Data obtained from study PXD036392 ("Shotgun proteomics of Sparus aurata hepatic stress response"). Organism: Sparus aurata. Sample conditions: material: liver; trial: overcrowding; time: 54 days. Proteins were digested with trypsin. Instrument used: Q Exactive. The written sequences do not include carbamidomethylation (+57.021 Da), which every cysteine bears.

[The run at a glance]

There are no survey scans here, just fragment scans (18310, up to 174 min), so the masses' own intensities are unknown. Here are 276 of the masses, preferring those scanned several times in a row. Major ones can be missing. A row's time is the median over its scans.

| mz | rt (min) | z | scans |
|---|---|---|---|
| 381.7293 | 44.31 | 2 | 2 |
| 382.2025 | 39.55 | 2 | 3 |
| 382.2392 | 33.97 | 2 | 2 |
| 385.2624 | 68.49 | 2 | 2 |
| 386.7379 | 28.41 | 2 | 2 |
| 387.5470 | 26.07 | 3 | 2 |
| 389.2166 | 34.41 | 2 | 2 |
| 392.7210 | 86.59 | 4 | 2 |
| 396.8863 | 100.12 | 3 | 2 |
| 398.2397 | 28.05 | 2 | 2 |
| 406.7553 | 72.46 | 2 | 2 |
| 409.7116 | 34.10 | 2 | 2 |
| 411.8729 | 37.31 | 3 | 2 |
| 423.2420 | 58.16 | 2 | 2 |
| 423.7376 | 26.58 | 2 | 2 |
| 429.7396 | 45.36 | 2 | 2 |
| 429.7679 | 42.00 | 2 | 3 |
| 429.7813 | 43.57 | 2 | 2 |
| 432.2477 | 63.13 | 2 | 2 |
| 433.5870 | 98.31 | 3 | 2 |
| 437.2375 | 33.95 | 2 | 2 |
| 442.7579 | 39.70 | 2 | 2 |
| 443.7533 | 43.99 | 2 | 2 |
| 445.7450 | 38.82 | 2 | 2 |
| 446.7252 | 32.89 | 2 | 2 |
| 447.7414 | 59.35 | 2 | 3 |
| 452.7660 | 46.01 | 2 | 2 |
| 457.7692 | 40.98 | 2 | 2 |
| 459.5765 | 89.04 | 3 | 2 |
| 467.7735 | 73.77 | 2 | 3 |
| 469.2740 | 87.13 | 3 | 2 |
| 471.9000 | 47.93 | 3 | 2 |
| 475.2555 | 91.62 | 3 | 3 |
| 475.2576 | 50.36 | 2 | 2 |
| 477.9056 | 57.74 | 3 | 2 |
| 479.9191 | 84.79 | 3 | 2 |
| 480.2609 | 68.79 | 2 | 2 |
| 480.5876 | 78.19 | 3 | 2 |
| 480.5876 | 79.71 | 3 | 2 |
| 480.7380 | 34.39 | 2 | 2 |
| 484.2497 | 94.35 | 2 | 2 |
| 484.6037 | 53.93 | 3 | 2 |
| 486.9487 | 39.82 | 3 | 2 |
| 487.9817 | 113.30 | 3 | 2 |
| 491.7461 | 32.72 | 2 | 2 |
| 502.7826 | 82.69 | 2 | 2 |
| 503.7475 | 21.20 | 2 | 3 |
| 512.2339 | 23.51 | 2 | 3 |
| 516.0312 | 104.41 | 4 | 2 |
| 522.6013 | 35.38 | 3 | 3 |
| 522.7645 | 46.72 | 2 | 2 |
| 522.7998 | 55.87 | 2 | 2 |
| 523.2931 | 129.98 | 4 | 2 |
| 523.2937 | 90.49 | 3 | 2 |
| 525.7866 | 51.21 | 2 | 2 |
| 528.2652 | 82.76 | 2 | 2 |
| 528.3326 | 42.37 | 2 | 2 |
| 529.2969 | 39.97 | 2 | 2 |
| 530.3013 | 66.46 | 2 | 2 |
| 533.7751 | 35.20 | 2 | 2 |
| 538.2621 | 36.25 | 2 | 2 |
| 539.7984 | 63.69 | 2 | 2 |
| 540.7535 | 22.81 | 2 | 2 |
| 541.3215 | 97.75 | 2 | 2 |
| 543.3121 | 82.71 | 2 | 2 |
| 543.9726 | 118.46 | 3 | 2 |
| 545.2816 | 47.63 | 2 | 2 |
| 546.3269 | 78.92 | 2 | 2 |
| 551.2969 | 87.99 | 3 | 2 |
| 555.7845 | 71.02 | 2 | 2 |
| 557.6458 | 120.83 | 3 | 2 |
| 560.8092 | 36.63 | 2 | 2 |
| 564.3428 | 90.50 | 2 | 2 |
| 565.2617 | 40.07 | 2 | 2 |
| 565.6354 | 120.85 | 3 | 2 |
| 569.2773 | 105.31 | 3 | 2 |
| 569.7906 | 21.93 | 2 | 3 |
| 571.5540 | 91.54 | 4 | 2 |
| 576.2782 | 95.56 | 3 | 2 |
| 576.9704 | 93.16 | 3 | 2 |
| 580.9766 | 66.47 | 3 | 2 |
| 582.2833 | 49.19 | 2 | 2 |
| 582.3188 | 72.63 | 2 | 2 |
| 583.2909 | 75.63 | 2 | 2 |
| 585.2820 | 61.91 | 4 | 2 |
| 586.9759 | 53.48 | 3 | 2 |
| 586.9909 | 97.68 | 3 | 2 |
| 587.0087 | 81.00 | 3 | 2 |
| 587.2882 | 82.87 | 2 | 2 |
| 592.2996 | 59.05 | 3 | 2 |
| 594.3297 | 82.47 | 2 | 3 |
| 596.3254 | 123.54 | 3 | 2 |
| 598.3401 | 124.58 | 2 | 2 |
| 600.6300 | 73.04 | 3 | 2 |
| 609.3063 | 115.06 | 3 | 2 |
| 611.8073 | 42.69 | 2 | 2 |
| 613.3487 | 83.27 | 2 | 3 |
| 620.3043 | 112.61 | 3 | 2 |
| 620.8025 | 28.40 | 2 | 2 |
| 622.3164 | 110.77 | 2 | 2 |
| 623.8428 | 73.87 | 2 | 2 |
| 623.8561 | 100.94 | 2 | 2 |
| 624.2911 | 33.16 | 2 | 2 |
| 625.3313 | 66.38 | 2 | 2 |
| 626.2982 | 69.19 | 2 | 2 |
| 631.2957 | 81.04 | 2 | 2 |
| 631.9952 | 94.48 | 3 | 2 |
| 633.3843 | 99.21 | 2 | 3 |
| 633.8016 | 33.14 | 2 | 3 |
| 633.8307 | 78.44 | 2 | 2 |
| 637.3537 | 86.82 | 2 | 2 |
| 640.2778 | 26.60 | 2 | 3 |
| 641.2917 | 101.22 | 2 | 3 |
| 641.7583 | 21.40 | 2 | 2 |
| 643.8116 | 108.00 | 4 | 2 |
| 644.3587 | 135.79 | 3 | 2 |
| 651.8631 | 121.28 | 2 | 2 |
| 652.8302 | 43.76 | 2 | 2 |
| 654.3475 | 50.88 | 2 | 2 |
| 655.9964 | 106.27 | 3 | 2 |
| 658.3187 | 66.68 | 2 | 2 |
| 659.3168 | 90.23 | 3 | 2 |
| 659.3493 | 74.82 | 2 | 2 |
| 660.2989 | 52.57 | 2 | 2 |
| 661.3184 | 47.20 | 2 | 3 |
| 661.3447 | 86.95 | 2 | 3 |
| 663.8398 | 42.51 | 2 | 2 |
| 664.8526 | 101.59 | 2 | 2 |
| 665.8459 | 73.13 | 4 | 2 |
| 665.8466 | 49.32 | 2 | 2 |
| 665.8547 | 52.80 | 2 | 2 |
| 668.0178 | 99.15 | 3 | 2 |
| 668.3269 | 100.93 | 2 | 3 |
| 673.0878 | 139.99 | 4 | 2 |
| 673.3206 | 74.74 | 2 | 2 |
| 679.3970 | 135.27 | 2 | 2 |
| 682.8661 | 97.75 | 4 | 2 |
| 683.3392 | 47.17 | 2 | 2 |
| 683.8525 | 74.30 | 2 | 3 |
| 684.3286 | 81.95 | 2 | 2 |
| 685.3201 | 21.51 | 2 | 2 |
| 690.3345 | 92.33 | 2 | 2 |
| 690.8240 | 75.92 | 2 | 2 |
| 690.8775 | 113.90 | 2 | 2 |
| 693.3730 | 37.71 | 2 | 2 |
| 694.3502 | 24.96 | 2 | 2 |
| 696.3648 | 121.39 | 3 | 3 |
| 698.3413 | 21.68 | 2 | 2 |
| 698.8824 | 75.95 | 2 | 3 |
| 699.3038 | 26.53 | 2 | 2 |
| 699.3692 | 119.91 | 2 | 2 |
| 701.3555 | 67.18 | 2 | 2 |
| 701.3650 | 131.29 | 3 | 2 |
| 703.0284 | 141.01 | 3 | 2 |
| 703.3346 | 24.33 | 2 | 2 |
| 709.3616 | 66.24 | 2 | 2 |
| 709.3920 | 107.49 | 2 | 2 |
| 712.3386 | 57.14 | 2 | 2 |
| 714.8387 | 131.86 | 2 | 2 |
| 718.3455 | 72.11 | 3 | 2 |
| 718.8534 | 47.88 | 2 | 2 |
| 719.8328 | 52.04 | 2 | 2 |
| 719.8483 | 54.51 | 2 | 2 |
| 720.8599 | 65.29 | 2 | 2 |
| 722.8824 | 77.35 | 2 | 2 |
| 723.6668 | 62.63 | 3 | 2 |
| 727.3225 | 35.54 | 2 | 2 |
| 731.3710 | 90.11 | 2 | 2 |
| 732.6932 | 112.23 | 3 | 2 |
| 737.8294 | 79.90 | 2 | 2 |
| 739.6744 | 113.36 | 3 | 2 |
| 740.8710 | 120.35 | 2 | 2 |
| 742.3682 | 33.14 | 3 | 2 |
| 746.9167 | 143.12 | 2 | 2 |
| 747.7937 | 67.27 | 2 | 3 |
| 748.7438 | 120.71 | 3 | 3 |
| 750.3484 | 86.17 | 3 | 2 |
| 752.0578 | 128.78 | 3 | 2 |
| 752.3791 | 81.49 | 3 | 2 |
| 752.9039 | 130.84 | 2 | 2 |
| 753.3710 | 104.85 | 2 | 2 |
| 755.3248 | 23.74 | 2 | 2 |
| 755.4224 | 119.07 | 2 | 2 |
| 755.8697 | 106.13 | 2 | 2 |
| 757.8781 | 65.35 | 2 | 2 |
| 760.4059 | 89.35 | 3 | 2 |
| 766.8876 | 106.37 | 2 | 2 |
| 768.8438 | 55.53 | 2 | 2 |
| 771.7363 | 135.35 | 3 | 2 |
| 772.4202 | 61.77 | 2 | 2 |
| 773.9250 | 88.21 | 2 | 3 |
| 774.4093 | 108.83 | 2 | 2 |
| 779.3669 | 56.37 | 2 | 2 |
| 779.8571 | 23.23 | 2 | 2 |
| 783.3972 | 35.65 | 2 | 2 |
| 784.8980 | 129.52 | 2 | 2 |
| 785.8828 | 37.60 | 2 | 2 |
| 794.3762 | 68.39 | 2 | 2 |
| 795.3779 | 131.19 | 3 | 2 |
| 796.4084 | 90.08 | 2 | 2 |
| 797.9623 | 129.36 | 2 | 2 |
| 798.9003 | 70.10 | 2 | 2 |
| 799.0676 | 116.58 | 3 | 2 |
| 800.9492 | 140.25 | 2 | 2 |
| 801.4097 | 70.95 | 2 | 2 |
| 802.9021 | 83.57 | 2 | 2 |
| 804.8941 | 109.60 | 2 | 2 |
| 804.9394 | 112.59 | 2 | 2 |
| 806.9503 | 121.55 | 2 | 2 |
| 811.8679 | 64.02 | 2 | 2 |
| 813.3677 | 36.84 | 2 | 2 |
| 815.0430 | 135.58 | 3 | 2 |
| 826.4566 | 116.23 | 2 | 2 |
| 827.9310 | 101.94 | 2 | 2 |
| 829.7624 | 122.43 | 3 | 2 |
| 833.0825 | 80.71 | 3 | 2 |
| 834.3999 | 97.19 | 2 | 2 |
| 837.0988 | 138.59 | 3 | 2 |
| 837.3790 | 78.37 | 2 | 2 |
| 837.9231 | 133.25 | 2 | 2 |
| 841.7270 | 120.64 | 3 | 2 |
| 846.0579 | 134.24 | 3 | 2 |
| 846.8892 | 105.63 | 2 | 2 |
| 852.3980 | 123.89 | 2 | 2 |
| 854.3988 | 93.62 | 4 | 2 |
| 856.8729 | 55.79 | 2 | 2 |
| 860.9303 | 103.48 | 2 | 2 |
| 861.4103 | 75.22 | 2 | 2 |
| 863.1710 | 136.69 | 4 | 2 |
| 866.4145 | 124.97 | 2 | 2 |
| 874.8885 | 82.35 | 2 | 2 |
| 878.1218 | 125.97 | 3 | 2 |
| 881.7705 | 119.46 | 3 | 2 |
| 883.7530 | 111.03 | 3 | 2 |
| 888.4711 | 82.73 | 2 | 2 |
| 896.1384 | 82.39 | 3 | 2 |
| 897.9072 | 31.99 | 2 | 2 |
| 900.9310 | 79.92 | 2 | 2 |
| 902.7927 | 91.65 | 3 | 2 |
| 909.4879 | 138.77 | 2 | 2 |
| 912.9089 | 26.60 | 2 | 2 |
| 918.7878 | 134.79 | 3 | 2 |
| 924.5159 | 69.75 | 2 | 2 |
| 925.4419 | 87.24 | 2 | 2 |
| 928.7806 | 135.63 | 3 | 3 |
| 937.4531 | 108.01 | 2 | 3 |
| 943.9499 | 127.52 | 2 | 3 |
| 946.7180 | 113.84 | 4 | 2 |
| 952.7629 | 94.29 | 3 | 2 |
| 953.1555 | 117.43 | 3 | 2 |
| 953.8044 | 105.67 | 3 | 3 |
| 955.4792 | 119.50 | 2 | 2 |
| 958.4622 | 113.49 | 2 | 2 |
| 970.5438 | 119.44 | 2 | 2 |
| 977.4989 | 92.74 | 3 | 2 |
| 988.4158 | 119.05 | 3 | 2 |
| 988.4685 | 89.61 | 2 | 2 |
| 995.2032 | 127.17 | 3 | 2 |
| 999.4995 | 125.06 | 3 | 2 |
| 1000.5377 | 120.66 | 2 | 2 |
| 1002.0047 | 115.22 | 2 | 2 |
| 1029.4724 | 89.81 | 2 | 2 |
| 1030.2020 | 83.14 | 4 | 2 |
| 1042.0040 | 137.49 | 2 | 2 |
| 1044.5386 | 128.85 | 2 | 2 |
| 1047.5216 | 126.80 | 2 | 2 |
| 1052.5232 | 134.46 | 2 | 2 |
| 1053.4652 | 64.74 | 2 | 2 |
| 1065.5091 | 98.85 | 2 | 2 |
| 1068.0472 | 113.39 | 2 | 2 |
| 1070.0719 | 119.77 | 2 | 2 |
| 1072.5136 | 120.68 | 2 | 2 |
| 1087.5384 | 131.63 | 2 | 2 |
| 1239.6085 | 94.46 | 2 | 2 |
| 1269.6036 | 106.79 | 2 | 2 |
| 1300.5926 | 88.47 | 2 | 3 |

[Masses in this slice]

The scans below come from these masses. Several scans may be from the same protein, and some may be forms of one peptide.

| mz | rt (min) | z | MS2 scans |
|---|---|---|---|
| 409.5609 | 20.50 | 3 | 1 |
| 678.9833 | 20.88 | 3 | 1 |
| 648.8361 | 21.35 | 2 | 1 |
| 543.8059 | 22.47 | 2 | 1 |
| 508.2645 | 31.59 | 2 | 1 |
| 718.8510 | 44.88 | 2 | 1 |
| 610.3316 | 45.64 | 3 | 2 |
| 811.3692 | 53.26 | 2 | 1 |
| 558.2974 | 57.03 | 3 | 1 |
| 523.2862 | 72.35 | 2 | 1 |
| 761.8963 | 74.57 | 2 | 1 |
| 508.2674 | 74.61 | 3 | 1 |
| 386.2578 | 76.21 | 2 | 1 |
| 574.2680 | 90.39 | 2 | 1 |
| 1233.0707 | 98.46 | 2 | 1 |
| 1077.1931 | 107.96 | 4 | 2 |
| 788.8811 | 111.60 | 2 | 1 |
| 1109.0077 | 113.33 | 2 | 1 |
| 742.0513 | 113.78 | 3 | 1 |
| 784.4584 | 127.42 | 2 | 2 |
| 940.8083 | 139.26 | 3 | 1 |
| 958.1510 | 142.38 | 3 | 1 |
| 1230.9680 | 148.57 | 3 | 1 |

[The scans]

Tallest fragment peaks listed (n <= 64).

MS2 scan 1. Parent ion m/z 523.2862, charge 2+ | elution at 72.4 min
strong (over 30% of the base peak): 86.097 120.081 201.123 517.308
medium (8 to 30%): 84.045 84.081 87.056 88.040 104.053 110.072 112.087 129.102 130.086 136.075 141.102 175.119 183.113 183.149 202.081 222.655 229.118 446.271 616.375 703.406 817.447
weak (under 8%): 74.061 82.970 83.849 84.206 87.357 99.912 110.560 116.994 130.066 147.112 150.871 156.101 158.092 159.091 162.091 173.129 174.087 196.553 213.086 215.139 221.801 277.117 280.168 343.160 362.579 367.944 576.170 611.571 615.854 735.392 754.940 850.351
Likeliest peptide: DINSVAASLR (confidence 0.99)
Source protein: Basic leucine zipper and W2 domains 1a (BZW1, A0A671YUH8)
Fragment matches:
- 86.10: imm(L/I)
- 87.06: imm(N)
- 88.04: a1
- 112.09: imm(R-17)
- 158.09: y1-17
- 174.09: int(NS-28)
- 175.12: y1
- 201.12: a2
- 202.08: int(NS)
- 229.12: b2
- 343.16: b3
- 446.27: y4
- 517.31: y5
- 616.38: y6
- 703.41: y7
- 817.45: y8

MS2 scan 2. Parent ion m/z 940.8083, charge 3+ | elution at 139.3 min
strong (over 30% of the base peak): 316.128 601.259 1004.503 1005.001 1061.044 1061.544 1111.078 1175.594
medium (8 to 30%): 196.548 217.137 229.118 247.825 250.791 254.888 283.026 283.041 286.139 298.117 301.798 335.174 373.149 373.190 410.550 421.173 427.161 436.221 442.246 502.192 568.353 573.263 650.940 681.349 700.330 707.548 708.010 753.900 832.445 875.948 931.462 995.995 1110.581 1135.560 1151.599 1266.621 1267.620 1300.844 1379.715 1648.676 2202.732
Likeliest peptide: VGEWEVIQESGTTLRPMFGPGLTGMK (confidence 0.90)
Source protein: Ubiquitin carboxyl-terminal hydrolase (USP5, A0A671YHY2)
Fragment matches:
- 286.14: b3
- 335.17: y3
- 373.15: int(GEW)
- 436.22: y4
- 502.19: int(GEWE)
- 573.26: a5
- 601.26: b5
- 700.33: b6
- 832.45: y16(2+)
- 875.95: y17(2+)
- 931.46: y18-18(2+)
- 996.00: y19-17(2+)
- 1004.50: y19(2+)
- 1005.00: y19(2+) 13C
- 1061.04: y20(2+)
- 1061.54: y20(2+) 13C
- 1110.58: y21(2+)
- 1111.08: y21(2+) 13C
- 1135.56: y11

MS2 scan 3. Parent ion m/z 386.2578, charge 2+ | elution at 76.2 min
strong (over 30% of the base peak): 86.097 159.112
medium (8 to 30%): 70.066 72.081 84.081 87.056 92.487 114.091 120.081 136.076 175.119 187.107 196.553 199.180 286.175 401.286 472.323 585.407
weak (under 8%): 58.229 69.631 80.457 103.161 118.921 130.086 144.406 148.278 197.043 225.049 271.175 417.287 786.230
Likeliest peptide: SVIALLR (confidence 0.95)
Source protein: Ribulose-phosphate 3-epimerase (RPEL1, A0A671WDW9)
Fragment matches:
- 72.08: imm(V)
- 86.10: imm(L/I)
- 159.11: a2
- 175.12: y1
- 187.11: b2
- 271.18: y2-17
- 401.29: y3
- 472.32: y4
- 585.41: y5

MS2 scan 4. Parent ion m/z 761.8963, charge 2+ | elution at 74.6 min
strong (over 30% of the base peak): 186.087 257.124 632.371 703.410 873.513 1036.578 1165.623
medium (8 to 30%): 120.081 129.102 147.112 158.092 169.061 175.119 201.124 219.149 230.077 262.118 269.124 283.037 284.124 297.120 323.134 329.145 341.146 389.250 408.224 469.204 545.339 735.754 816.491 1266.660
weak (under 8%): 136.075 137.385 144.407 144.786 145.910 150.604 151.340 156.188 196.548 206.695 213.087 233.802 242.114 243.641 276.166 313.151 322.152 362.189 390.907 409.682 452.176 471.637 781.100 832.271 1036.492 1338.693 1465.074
Likeliest peptide: ANATEYGLASGVITR (confidence 0.99)
Source protein: Aldehyde dehydrogenase 1 family member L1 (ALDH1L1, A0A671UEE5)
Fragment matches:
- 136.08: imm(Y)
- 158.09: a2
- 169.06: b2-17
- 175.12: y1
- 186.09: b2
- 257.12: b3
- 276.17: y2
- 341.15: b4-17
- 389.25: y3
- 469.20: b5-18
- 545.34: y5
- 632.37: y6
- 703.41: y7
- 816.49: y8
- 873.51: y9
- 1036.58: y10
- 1165.62: y11
- 1266.66: y12

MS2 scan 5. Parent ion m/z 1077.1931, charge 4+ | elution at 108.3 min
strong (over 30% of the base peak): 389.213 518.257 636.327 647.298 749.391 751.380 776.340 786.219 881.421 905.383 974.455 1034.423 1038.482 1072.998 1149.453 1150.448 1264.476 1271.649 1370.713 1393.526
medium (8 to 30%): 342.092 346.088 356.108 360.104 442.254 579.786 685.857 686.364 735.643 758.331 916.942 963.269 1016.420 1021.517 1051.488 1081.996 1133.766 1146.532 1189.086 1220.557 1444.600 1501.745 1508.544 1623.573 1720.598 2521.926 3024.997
Likeliest peptide: SGSGPIHISGQHLVMMEADQSFEEDDDEDDEEEEEDVR (confidence 0.99)
Source protein: Nucleophosmin 1a (npm1a, A0A671TUQ4)
Fragment matches:
- 342.09: int(EDD-18)
- 346.09: int(DDD)
- 360.10: int(EDD)
- 389.21: y3
- 518.26: y4
- 579.79: b12(2+)
- 636.33: b13(2+)
- 647.30: y5
- 685.86: b14(2+)
- 686.36: b14(2+) 13C
- 749.39: b8
- 751.38: b15(2+)
- 758.33: y6-18
- 776.34: y6
- 881.42: b17(2+)
- 905.38: y7
- 916.94: b18(2+)
- 974.46: b19(2+)
- 1016.42: y8-18
- 1034.42: y8
- 1038.48: b20(2+)
- 1073.00: b21-18(2+)
- 1082.00: b21(2+)
- 1146.53: b22-18(2+)
- 1149.45: y9
- 1150.45: y9 13C
- 1264.48: y10
- 1271.65: b13
- 1370.71: b14
- 1393.53: y11
- 1501.75: b15
- 1508.54: y12
- 1623.57: y13
- 1720.60: y14-18

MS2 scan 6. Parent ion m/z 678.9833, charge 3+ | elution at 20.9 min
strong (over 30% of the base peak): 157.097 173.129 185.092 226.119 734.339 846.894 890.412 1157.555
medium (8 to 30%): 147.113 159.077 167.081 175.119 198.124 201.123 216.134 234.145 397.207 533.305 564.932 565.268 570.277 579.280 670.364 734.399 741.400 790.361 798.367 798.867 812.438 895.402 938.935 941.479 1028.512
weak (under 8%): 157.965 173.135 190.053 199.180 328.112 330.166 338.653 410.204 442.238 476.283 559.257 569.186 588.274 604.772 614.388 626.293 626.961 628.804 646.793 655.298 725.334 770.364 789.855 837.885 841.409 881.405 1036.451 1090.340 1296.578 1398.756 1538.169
Likeliest peptide: ASPSPQPDREEASQSAYSK (confidence 0.99)
Source protein: Lysine-specific demethylase (KDM3B, A0A671VC46)
Fragment matches:
- 147.11: y1
- 159.08: b2
- 216.13: y2-18
- 234.15: y2
- 397.21: y3
- 410.20: int(PSPQ)
- 626.29: y17(3+)
- 725.33: y13-18(2+)
- 734.34: y13(2+)
- 770.36: y7
- 789.86: y14-17(2+)
- 790.36: y14-17(2+) 13C
- 798.37: y14(2+)
- 798.87: y14(2+) 13C
- 837.89: y15-18(2+)
- 841.41: y8
- 846.89: y15(2+)
- 881.41: y16-18(2+)
- 890.41: y16(2+)
- 938.94: y17(2+)

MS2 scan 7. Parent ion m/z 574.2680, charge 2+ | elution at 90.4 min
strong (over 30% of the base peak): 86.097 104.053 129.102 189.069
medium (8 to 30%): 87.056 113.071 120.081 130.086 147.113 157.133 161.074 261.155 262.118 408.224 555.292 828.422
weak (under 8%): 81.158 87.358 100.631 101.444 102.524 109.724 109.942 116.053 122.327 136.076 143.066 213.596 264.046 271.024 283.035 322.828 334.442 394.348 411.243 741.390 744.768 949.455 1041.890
Likeliest peptide: MGMSSVFFNK (confidence 0.99)
Source protein: Aldehyde dehydrogenase 1 family member L1 (ALDH1L1, A0A671UEE5)
Fragment matches:
- 87.06: imm(N)
- 104.05: imm(M)
- 120.08: imm(F)
- 129.10: y1-18
- 130.09: y1-17
- 147.11: y1
- 161.07: a2
- 189.07: b2
- 261.16: y2
- 262.12: int(FN)
- 408.22: y3
- 555.29: y4
- 741.39: y6
- 828.42: y7

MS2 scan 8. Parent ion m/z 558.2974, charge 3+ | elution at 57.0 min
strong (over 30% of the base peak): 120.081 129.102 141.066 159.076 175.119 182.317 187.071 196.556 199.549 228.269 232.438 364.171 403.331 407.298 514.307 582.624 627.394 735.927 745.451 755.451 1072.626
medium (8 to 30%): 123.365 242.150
Likeliest peptide: GENSNVGFIQLNRPK (confidence 0.90)
Source protein: Enoyl-CoA hydratase, mitochondrial (ECH, M9P050)
Fragment matches:
- 120.08: imm(F)
- 129.10: y1-18
- 159.08: a2
- 187.07: b2
- 242.15: int(IQ)
- 514.31: y4
- 627.39: y5
- 755.45: y6
- 1072.63: y9

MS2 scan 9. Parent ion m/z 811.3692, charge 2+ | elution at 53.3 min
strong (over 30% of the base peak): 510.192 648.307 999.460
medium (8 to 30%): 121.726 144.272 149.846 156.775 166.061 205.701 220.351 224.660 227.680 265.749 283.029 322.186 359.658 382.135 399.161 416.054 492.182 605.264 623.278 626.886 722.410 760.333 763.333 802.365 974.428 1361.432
Likeliest peptide: no reliable match

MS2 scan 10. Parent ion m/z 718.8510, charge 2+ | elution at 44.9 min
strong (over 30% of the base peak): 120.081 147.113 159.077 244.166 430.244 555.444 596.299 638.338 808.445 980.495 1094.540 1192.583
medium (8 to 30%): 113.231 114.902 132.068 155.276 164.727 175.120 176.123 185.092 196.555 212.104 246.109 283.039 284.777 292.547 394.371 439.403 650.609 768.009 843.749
Likeliest peptide: TGSPNGDGLAHWPK (confidence 0.99)
Source protein: Carboxylesterase type B domain-containing protein (A0A671U713)
Fragment matches:
- 147.11: y1
- 159.08: b2
- 185.09: int(SP)
- 212.10: int(PN)
- 244.17: y2
- 246.11: b3
- 430.24: y3
- 596.30: y11(2+)
- 638.34: y5
- 808.45: y7
- 980.50: y9
- 1094.54: y10

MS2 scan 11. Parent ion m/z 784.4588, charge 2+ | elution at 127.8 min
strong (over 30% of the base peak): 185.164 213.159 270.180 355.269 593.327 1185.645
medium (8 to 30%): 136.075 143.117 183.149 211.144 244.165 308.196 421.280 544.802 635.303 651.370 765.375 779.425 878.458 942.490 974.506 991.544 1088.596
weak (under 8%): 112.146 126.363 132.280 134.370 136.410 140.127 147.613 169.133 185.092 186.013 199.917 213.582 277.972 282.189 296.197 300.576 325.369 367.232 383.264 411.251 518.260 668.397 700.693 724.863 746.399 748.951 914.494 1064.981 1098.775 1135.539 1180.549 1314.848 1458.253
Likeliest peptide: VLGIPPILTEQYPK (confidence 0.99)
Source protein: Isochorismatase domain containing 2 (ISOC2, A0A671W7Y1)
Fragment matches:
- 136.08: imm(Y)
- 183.15: int(IP-28)
- 185.16: a2
- 211.14: int(IP)
- 213.16: b2
- 244.17: y2
- 270.18: b3
- 308.20: int(IPP)
- 355.27: a4
- 383.26: b4
- 421.28: int(IPPI)
- 518.26: y4-17
- 544.80: y9(2+)
- 593.33: y10(2+)
- 651.37: int(PPILTE)
- 765.38: y6
- 878.46: y7
- 991.54: y8
- 1088.60: y9
- 1185.65: y10

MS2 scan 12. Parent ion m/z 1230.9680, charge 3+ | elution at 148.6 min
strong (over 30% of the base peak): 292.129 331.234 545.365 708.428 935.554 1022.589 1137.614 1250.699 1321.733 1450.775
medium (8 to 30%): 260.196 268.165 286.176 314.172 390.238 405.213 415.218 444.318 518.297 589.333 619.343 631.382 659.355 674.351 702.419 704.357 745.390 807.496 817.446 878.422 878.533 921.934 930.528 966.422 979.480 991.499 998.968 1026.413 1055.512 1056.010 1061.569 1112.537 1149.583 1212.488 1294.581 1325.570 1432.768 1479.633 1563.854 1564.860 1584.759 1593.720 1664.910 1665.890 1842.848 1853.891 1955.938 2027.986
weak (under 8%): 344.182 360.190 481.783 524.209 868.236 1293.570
Likeliest peptide: LIYQLADLMEEHQEELATIEAIDSGAVYTLALK (confidence 0.99)
Source protein: Aldehyde dehydrogenase 1 family member L1 (ALDH1L1, A0A671UEE5)
Fragment matches:
- 260.20: y2
- 268.17: int(LAT-18)
- 286.18: int(LAT)
- 292.13: int(YQ)
- 314.17: int(ELA)
- 331.23: y3
- 344.18: int(TIE)
- 390.24: b3
- 405.21: int(IYQ)
- 415.22: int(ELAT)
- 444.32: y4
- 518.30: b4
- 524.21: int(EEHQ)
- 545.37: y5
- 631.38: b5
- 702.42: b6
- 708.43: y6
- 807.50: y7
- 817.45: b7
- 878.53: y8
- 921.93: b15(2+)
- 930.53: b8
- 935.55: y9
- 1022.59: y10
- 1055.51: b18-18(2+)
- 1056.01: b18-17(2+)
- 1061.57: b9
- 1112.54: b19-17(2+)
- 1137.61: y11
- 1250.70: y12
- 1321.73: y13
- 1432.77: y14-18
- 1450.78: y14
- 1563.85: y15
- 1564.86: y15 13C
- 1584.76: b13
- 1664.91: y16
- 1842.85: b15
- 1955.94: b16

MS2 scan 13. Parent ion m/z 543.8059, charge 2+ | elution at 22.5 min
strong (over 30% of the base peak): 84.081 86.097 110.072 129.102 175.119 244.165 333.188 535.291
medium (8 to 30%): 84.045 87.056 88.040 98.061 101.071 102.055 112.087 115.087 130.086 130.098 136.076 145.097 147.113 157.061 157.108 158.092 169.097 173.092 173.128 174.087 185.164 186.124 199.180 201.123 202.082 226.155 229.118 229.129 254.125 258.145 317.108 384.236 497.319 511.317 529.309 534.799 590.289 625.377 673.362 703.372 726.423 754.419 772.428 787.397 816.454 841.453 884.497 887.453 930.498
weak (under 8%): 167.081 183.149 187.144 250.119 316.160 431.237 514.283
Likeliest peptide: RNILQESAR (confidence 0.99)
Source protein: Si:ch211-153b23.5 (si:ch211-153b23.5, A0A671W9C1)
Fragment matches:
- 84.05: imm(E-18)
- 86.10: imm(L/I)
- 87.06: imm(N)
- 101.07: imm(Q)
- 102.06: imm(E)
- 112.09: imm(R-17)
- 157.11: y1-18
- 158.09: y1-17
- 175.12: y1
- 229.13: y2-17
- 254.13: b2-17
- 316.16: y3-17
- 333.19: y3
- 384.24: b3
- 497.32: b4
- 534.80: precursor-18(2+)
- 535.29: precursor-17(2+)
- 590.29: y5
- 625.38: b5
- 703.37: y6
- 726.42: a6
- 754.42: b6
- 816.45: y7
- 841.45: b7
- 930.50: y8

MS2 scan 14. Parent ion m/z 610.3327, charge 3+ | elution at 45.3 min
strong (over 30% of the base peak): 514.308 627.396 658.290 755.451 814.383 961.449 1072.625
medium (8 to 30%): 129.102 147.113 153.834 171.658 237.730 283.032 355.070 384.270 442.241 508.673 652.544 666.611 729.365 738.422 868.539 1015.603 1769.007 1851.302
Relative to scan 8, this peptide measures about 156.11 Da heavier. The peaks in common include that scan's y4, y5, y6 and y9.
Likeliest peptide: RGENSNVGFIQLNRPK (confidence 0.99)
Source protein: Enoyl-CoA hydratase, mitochondrial (ECH, M9P050)
Fragment matches:
- 129.10: y1-18
- 147.11: y1
- 514.31: y4
- 627.40: y5
- 658.29: b6
- 738.42: y6-17
- 755.45: y6
- 814.38: b8
- 868.54: y7
- 961.45: b9
- 1015.60: y8
- 1072.63: y9

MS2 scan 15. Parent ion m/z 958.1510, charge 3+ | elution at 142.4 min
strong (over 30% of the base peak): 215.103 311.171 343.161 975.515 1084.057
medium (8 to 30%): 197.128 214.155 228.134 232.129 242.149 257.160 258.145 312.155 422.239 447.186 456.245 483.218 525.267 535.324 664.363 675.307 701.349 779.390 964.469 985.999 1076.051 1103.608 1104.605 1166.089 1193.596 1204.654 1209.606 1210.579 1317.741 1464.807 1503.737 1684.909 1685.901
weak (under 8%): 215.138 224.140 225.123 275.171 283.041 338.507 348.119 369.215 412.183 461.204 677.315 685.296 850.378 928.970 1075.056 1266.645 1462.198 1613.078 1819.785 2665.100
Likeliest peptide: DVQLSYPVNGDGYFLTKPVDELFQK (confidence 0.99)
Source protein: a variant or close relative of Carboxylesterase type B domain-containing protein (A0A671U713)
Fragment matches:
- 197.13: int(PV)
- 214.16: int(QL-28)
- 215.10: b2
- 215.14: int(LT)
- 228.13: int(VQ)
- 242.15: int(QL)
- 257.16: y2-18
- 258.15: y2-17
- 275.17: y2
- 311.17: int(PVN)
- 312.16: int(PVD)
- 343.16: b3
- 422.24: y3
- 456.25: b4
- 483.22: int(PVNGD)
- 525.27: b5-18
- 535.32: y4
- 664.36: y5
- 701.35: int(PVDELF)
- 779.39: y6
- 928.97: y16(2+)
- 975.52: y8
- 986.00: y17(2+)
- 1075.06: y19-18(2+)
- 1084.06: y19(2+)
- 1103.61: y9
- 1104.61: y9 13C
- 1204.65: y10
- 1317.74: y11
- 1464.81: y12

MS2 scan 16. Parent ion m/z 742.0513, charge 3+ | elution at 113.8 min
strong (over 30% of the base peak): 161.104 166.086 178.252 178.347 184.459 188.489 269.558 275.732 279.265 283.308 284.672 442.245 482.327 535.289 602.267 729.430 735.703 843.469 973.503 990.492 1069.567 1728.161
Likeliest peptide: EQLAHSQTLFPENPSVWLK (confidence 0.60)
Source protein: Transmembrane protein 214 (TMEM214, A0A671U0S2), if the peptide is right
Fragment matches:
- 535.29: y9(2+)
- 729.43: y6
- 843.47: y7
- 990.49: b9-18
- 1069.57: y9

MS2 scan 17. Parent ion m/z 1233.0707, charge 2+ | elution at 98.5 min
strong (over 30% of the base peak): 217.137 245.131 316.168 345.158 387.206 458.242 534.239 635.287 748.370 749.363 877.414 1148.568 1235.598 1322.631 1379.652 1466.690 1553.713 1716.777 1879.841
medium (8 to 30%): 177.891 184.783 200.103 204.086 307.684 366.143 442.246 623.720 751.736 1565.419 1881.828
Likeliest peptide: MIAAAQYYSSGSSTAVELTEEEK (confidence 0.99)
Source protein: Aldehyde dehydrogenase 1 family member L1 (ALDH1L1, A0A671UEE5)
Fragment matches:
- 200.10: int(AQ)
- 217.14: a2
- 245.13: b2
- 316.17: b3
- 387.21: b4
- 458.24: b5
- 534.24: y4
- 635.29: y5
- 748.37: y6
- 749.36: b7
- 877.41: y7
- 1148.57: y10
- 1235.60: y11
- 1322.63: y12
- 1379.65: y13
- 1466.69: y14
- 1553.71: y15
- 1716.78: y16
- 1879.84: y17

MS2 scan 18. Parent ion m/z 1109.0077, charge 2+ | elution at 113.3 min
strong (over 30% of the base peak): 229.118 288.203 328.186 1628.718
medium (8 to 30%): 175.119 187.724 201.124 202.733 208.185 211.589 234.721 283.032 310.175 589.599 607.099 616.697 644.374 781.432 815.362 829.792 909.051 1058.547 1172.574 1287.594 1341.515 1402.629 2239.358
Likeliest peptide: EVVFNPEDDDFEHQLDLR (confidence 0.99)
Source protein: Nucleophosmin 1a (npm1a, A0A671TUQ4)
Fragment matches:
- 175.12: y1
- 201.12: a2
- 229.12: b2
- 288.20: y2
- 310.18: b3-18
- 328.19: b3
- 644.37: y5
- 781.43: y6
- 1172.57: y9
- 1287.59: y10
- 1402.63: y11
- 1628.72: y13

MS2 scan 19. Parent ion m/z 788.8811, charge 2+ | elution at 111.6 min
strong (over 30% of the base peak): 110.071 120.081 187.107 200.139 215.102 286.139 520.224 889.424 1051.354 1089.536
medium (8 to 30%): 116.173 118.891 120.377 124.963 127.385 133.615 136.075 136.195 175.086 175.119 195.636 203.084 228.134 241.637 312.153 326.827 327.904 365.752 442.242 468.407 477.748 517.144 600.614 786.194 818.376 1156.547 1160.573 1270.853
Likeliest peptide: DVAMASLAQAVEDEK (confidence 0.99)
Source protein: ATP synthase subunit b (ATP5PB, A0A671TKW0)
Fragment matches:
- 187.11: a2
- 215.10: b2
- 286.14: b3
- 520.22: y4
- 889.42: y8
- 1089.54: y10
- 1160.57: y11

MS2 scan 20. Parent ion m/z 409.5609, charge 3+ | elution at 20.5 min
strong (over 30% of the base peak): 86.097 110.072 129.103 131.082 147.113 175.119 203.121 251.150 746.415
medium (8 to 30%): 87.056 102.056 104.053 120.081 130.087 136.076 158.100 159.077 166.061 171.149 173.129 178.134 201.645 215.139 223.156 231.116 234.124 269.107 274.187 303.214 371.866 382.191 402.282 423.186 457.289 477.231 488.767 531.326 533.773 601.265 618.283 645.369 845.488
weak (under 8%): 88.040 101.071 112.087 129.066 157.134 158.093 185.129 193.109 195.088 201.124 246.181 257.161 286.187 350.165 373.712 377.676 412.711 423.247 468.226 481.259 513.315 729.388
Likeliest peptide: LHMVTNEVKR (confidence 0.99)
Source protein: ATP synthase subunit b (ATP5PB, A0A671TKW0)
Fragment matches:
- 86.10: imm(L/I)
- 87.06: imm(N)
- 102.06: imm(E)
- 104.05: imm(M)
- 110.07: imm(H)
- 112.09: imm(R-17)
- 158.09: y1-17
- 173.13: int(VT-28)
- 175.12: y1
- 201.12: int(VT)
- 201.65: y3(2+)
- 203.12: int(MV-28)
- 223.16: a2
- 231.12: int(MV)
- 251.15: b2
- 257.16: y4-18(2+)
- 269.11: int(HM)
- 286.19: y2-17
- 303.21: y2
- 371.87: y9(3+)
- 373.71: y6(2+)
- 382.19: b3
- 402.28: y3
- 423.25: y7(2+)
- 481.26: b4
- 488.77: y8(2+)
- 513.32: y4-18
- 531.33: y4
- 645.37: y5
- 729.39: y6-17
- 746.42: y6
- 845.49: y7

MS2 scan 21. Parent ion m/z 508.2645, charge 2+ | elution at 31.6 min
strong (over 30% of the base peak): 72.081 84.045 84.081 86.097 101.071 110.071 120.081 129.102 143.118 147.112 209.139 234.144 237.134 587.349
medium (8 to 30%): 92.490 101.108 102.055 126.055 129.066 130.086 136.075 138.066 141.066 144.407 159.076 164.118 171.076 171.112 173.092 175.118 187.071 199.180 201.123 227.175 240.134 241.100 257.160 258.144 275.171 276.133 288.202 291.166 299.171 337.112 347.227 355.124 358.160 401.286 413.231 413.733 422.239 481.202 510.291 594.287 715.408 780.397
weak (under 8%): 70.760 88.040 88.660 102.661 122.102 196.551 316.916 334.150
Likeliest peptide: HVDELFQK (confidence 0.99)
Source protein: Carboxylesterase type B domain-containing protein (A0A671U713)
Fragment matches:
- 72.08: imm(V)
- 84.05: imm(E-18)
- 84.08: imm(K-17)
- 86.10: imm(L/I)
- 88.04: imm(D)
- 101.07: imm(Q)
- 101.11: imm(K)
- 102.06: imm(E)
- 110.07: imm(H)
- 120.08: imm(F)
- 129.10: y1-18
- 130.09: y1-17
- 147.11: y1
- 209.14: a2
- 237.13: b2
- 257.16: y2-18
- 258.14: y2-17
- 275.17: y2
- 276.13: int(FQ)
- 334.15: b3-18
- 358.16: int(DEL)
- 422.24: y3
- 481.20: b4
- 594.29: b5

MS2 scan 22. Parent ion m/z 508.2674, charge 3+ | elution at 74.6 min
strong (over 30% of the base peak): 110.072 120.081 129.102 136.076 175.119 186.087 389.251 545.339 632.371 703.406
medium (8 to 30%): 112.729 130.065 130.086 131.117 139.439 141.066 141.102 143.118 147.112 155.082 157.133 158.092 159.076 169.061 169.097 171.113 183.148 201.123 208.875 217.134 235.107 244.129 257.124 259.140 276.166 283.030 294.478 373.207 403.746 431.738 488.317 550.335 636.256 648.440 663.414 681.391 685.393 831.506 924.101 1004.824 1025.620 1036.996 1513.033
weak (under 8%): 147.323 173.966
Same neutral mass as scan 4, in a different charge state and at about the same time. The peaks in common include that scan's b2, b3, y1, y2, y3, y5, y6 and y7.
Likeliest peptide: ANATEYGLASGVITR (confidence 0.99)
Source protein: Aldehyde dehydrogenase 1 family member L1 (ALDH1L1, A0A671UEE5)
Fragment matches:
- 136.08: imm(Y)
- 158.09: a2
- 169.06: b2-17
- 175.12: y1
- 186.09: b2
- 244.13: int(SGV)
- 257.12: b3
- 259.14: y2-17
- 276.17: y2
- 389.25: y3
- 488.32: y4
- 545.34: y5
- 632.37: y6
- 685.39: y7-18
- 703.41: y7

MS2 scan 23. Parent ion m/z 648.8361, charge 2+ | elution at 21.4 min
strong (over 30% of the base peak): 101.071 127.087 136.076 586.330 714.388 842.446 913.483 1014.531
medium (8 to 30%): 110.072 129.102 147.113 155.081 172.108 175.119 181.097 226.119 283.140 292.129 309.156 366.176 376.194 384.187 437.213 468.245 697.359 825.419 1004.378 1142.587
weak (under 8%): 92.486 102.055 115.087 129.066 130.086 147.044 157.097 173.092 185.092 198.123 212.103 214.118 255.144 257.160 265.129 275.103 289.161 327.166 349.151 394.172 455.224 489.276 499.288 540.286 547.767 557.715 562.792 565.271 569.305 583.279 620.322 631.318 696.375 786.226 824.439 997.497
Likeliest peptide: GPQTAQQPLSNR (confidence 0.99)
Source protein: Protein transport protein SEC23 (sec23a, A0A671YHF0)
Fragment matches:
- 101.07: imm(Q)
- 127.09: a2
- 155.08: b2
- 173.09: int(TA)
- 175.12: y1
- 198.12: int(PQ-28)
- 226.12: int(PQ)
- 255.14: a3
- 265.13: b3-18
- 283.14: b3
- 289.16: y2
- 309.16: int(PQT-18)
- 327.17: int(PQT)
- 366.18: b4-18
- 376.19: y3
- 384.19: b4
- 437.21: b5-18
- 455.22: b5
- 489.28: y4
- 562.79: y10-18(2+)
- 565.27: b6-18
- 569.31: y5-17
- 583.28: b6
- 586.33: y5
- 620.32: y11(2+)
- 696.38: y6-18
- 697.36: y6-17
- 714.39: y6
- 824.44: y7-18
- 825.42: y7-17
- 842.45: y7
- 913.48: y8
- 997.50: y9-17
- 1014.53: y9
- 1142.59: y10

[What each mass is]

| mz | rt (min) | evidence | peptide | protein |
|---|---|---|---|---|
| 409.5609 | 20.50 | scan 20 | LHMVTNEVKR | ATP5PB |
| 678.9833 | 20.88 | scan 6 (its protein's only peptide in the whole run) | ASPSPQPDREEASQSAYSK | KDM3B (rests on one peptide) |
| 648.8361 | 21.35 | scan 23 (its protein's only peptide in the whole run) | GPQTAQQPLSNR | sec23a (rests on one peptide) |
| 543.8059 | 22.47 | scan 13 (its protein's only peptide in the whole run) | RNILQESAR | si:ch211-153b23.5 (rests on one peptide) |
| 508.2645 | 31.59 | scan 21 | HVDELFQK | Carboxylesterase type B domain-containing protein (A0A671U713) |
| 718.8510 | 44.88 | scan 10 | TGSPNGDGLAHWPK | Carboxylesterase type B domain-containing protein (A0A671U713) |
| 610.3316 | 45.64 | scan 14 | RGENSNVGFIQLNRPK | ECH |
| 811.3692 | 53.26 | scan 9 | not assigned | - |
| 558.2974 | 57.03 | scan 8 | GENSNVGFIQLNRPK | ECH |
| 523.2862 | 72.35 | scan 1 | DINSVAASLR | BZW1 |
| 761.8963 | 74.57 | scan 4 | ANATEYGLASGVITR | ALDH1L1 |
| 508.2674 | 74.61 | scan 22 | ANATEYGLASGVITR | ALDH1L1 |
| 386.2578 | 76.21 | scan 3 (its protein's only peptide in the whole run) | SVIALLR | RPEL1 (rests on one peptide) |
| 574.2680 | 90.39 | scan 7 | MGMSSVFFNK | ALDH1L1 |
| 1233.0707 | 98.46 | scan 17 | MIAAAQYYSSGSSTAVELTEEEK | ALDH1L1 |
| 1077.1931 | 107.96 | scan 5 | SGSGPIHISGQHLVMMEADQSFEEDDDEDDEEEEEDVR | npm1a |
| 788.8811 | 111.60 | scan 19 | DVAMASLAQAVEDEK | ATP5PB |
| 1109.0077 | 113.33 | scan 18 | EVVFNPEDDDFEHQLDLR | npm1a |
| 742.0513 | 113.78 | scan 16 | EQLAHSQTLFPENPSVWLK (uncertain) | TMEM214, if the peptide is right |
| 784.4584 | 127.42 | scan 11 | VLGIPPILTEQYPK | ISOC2 |
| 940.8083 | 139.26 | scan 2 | VGEWEVIQESGTTLRPMFGPGLTGMK | USP5 |
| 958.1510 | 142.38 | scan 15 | DVQLSYPVNGDGYFLTKPVDELFQK | a variant or close relative of Carboxylesterase type B domain-containing protein (A0A671U713) |
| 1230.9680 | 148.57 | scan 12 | LIYQLADLMEEHQEELATIEAIDSGAVYTLALK | ALDH1L1 |

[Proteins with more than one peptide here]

- Scans 4, 7, 12, 17 and 22: 4 peptides of Aldehyde dehydrogenase 1 family member L1 (ALDH1L1, A0A671UEE5). These scans cover residues 319-341, 536-568, 742-751 and 875-889 of its 950 residues.
- Scans 5 and 18: 2 peptides of Nucleophosmin 1a (npm1a, A0A671TUQ4). These scans cover residues 25-42 and 101-138 of its 299 residues.
- Scans 8 and 14: 2 peptides of Enoyl-CoA hydratase, mitochondrial (ECH, M9P050). These scans cover residues 42-57 of its 291 residues.
- Scans 10, 15 and 21: 3 peptides of Carboxylesterase type B domain-containing protein (A0A671U713) or of its close relatives.
- Scans 19 and 20: 2 peptides of ATP synthase subunit b (ATP5PB, A0A671TKW0). These scans cover residues 186-200 and 232-241 of its 300 residues.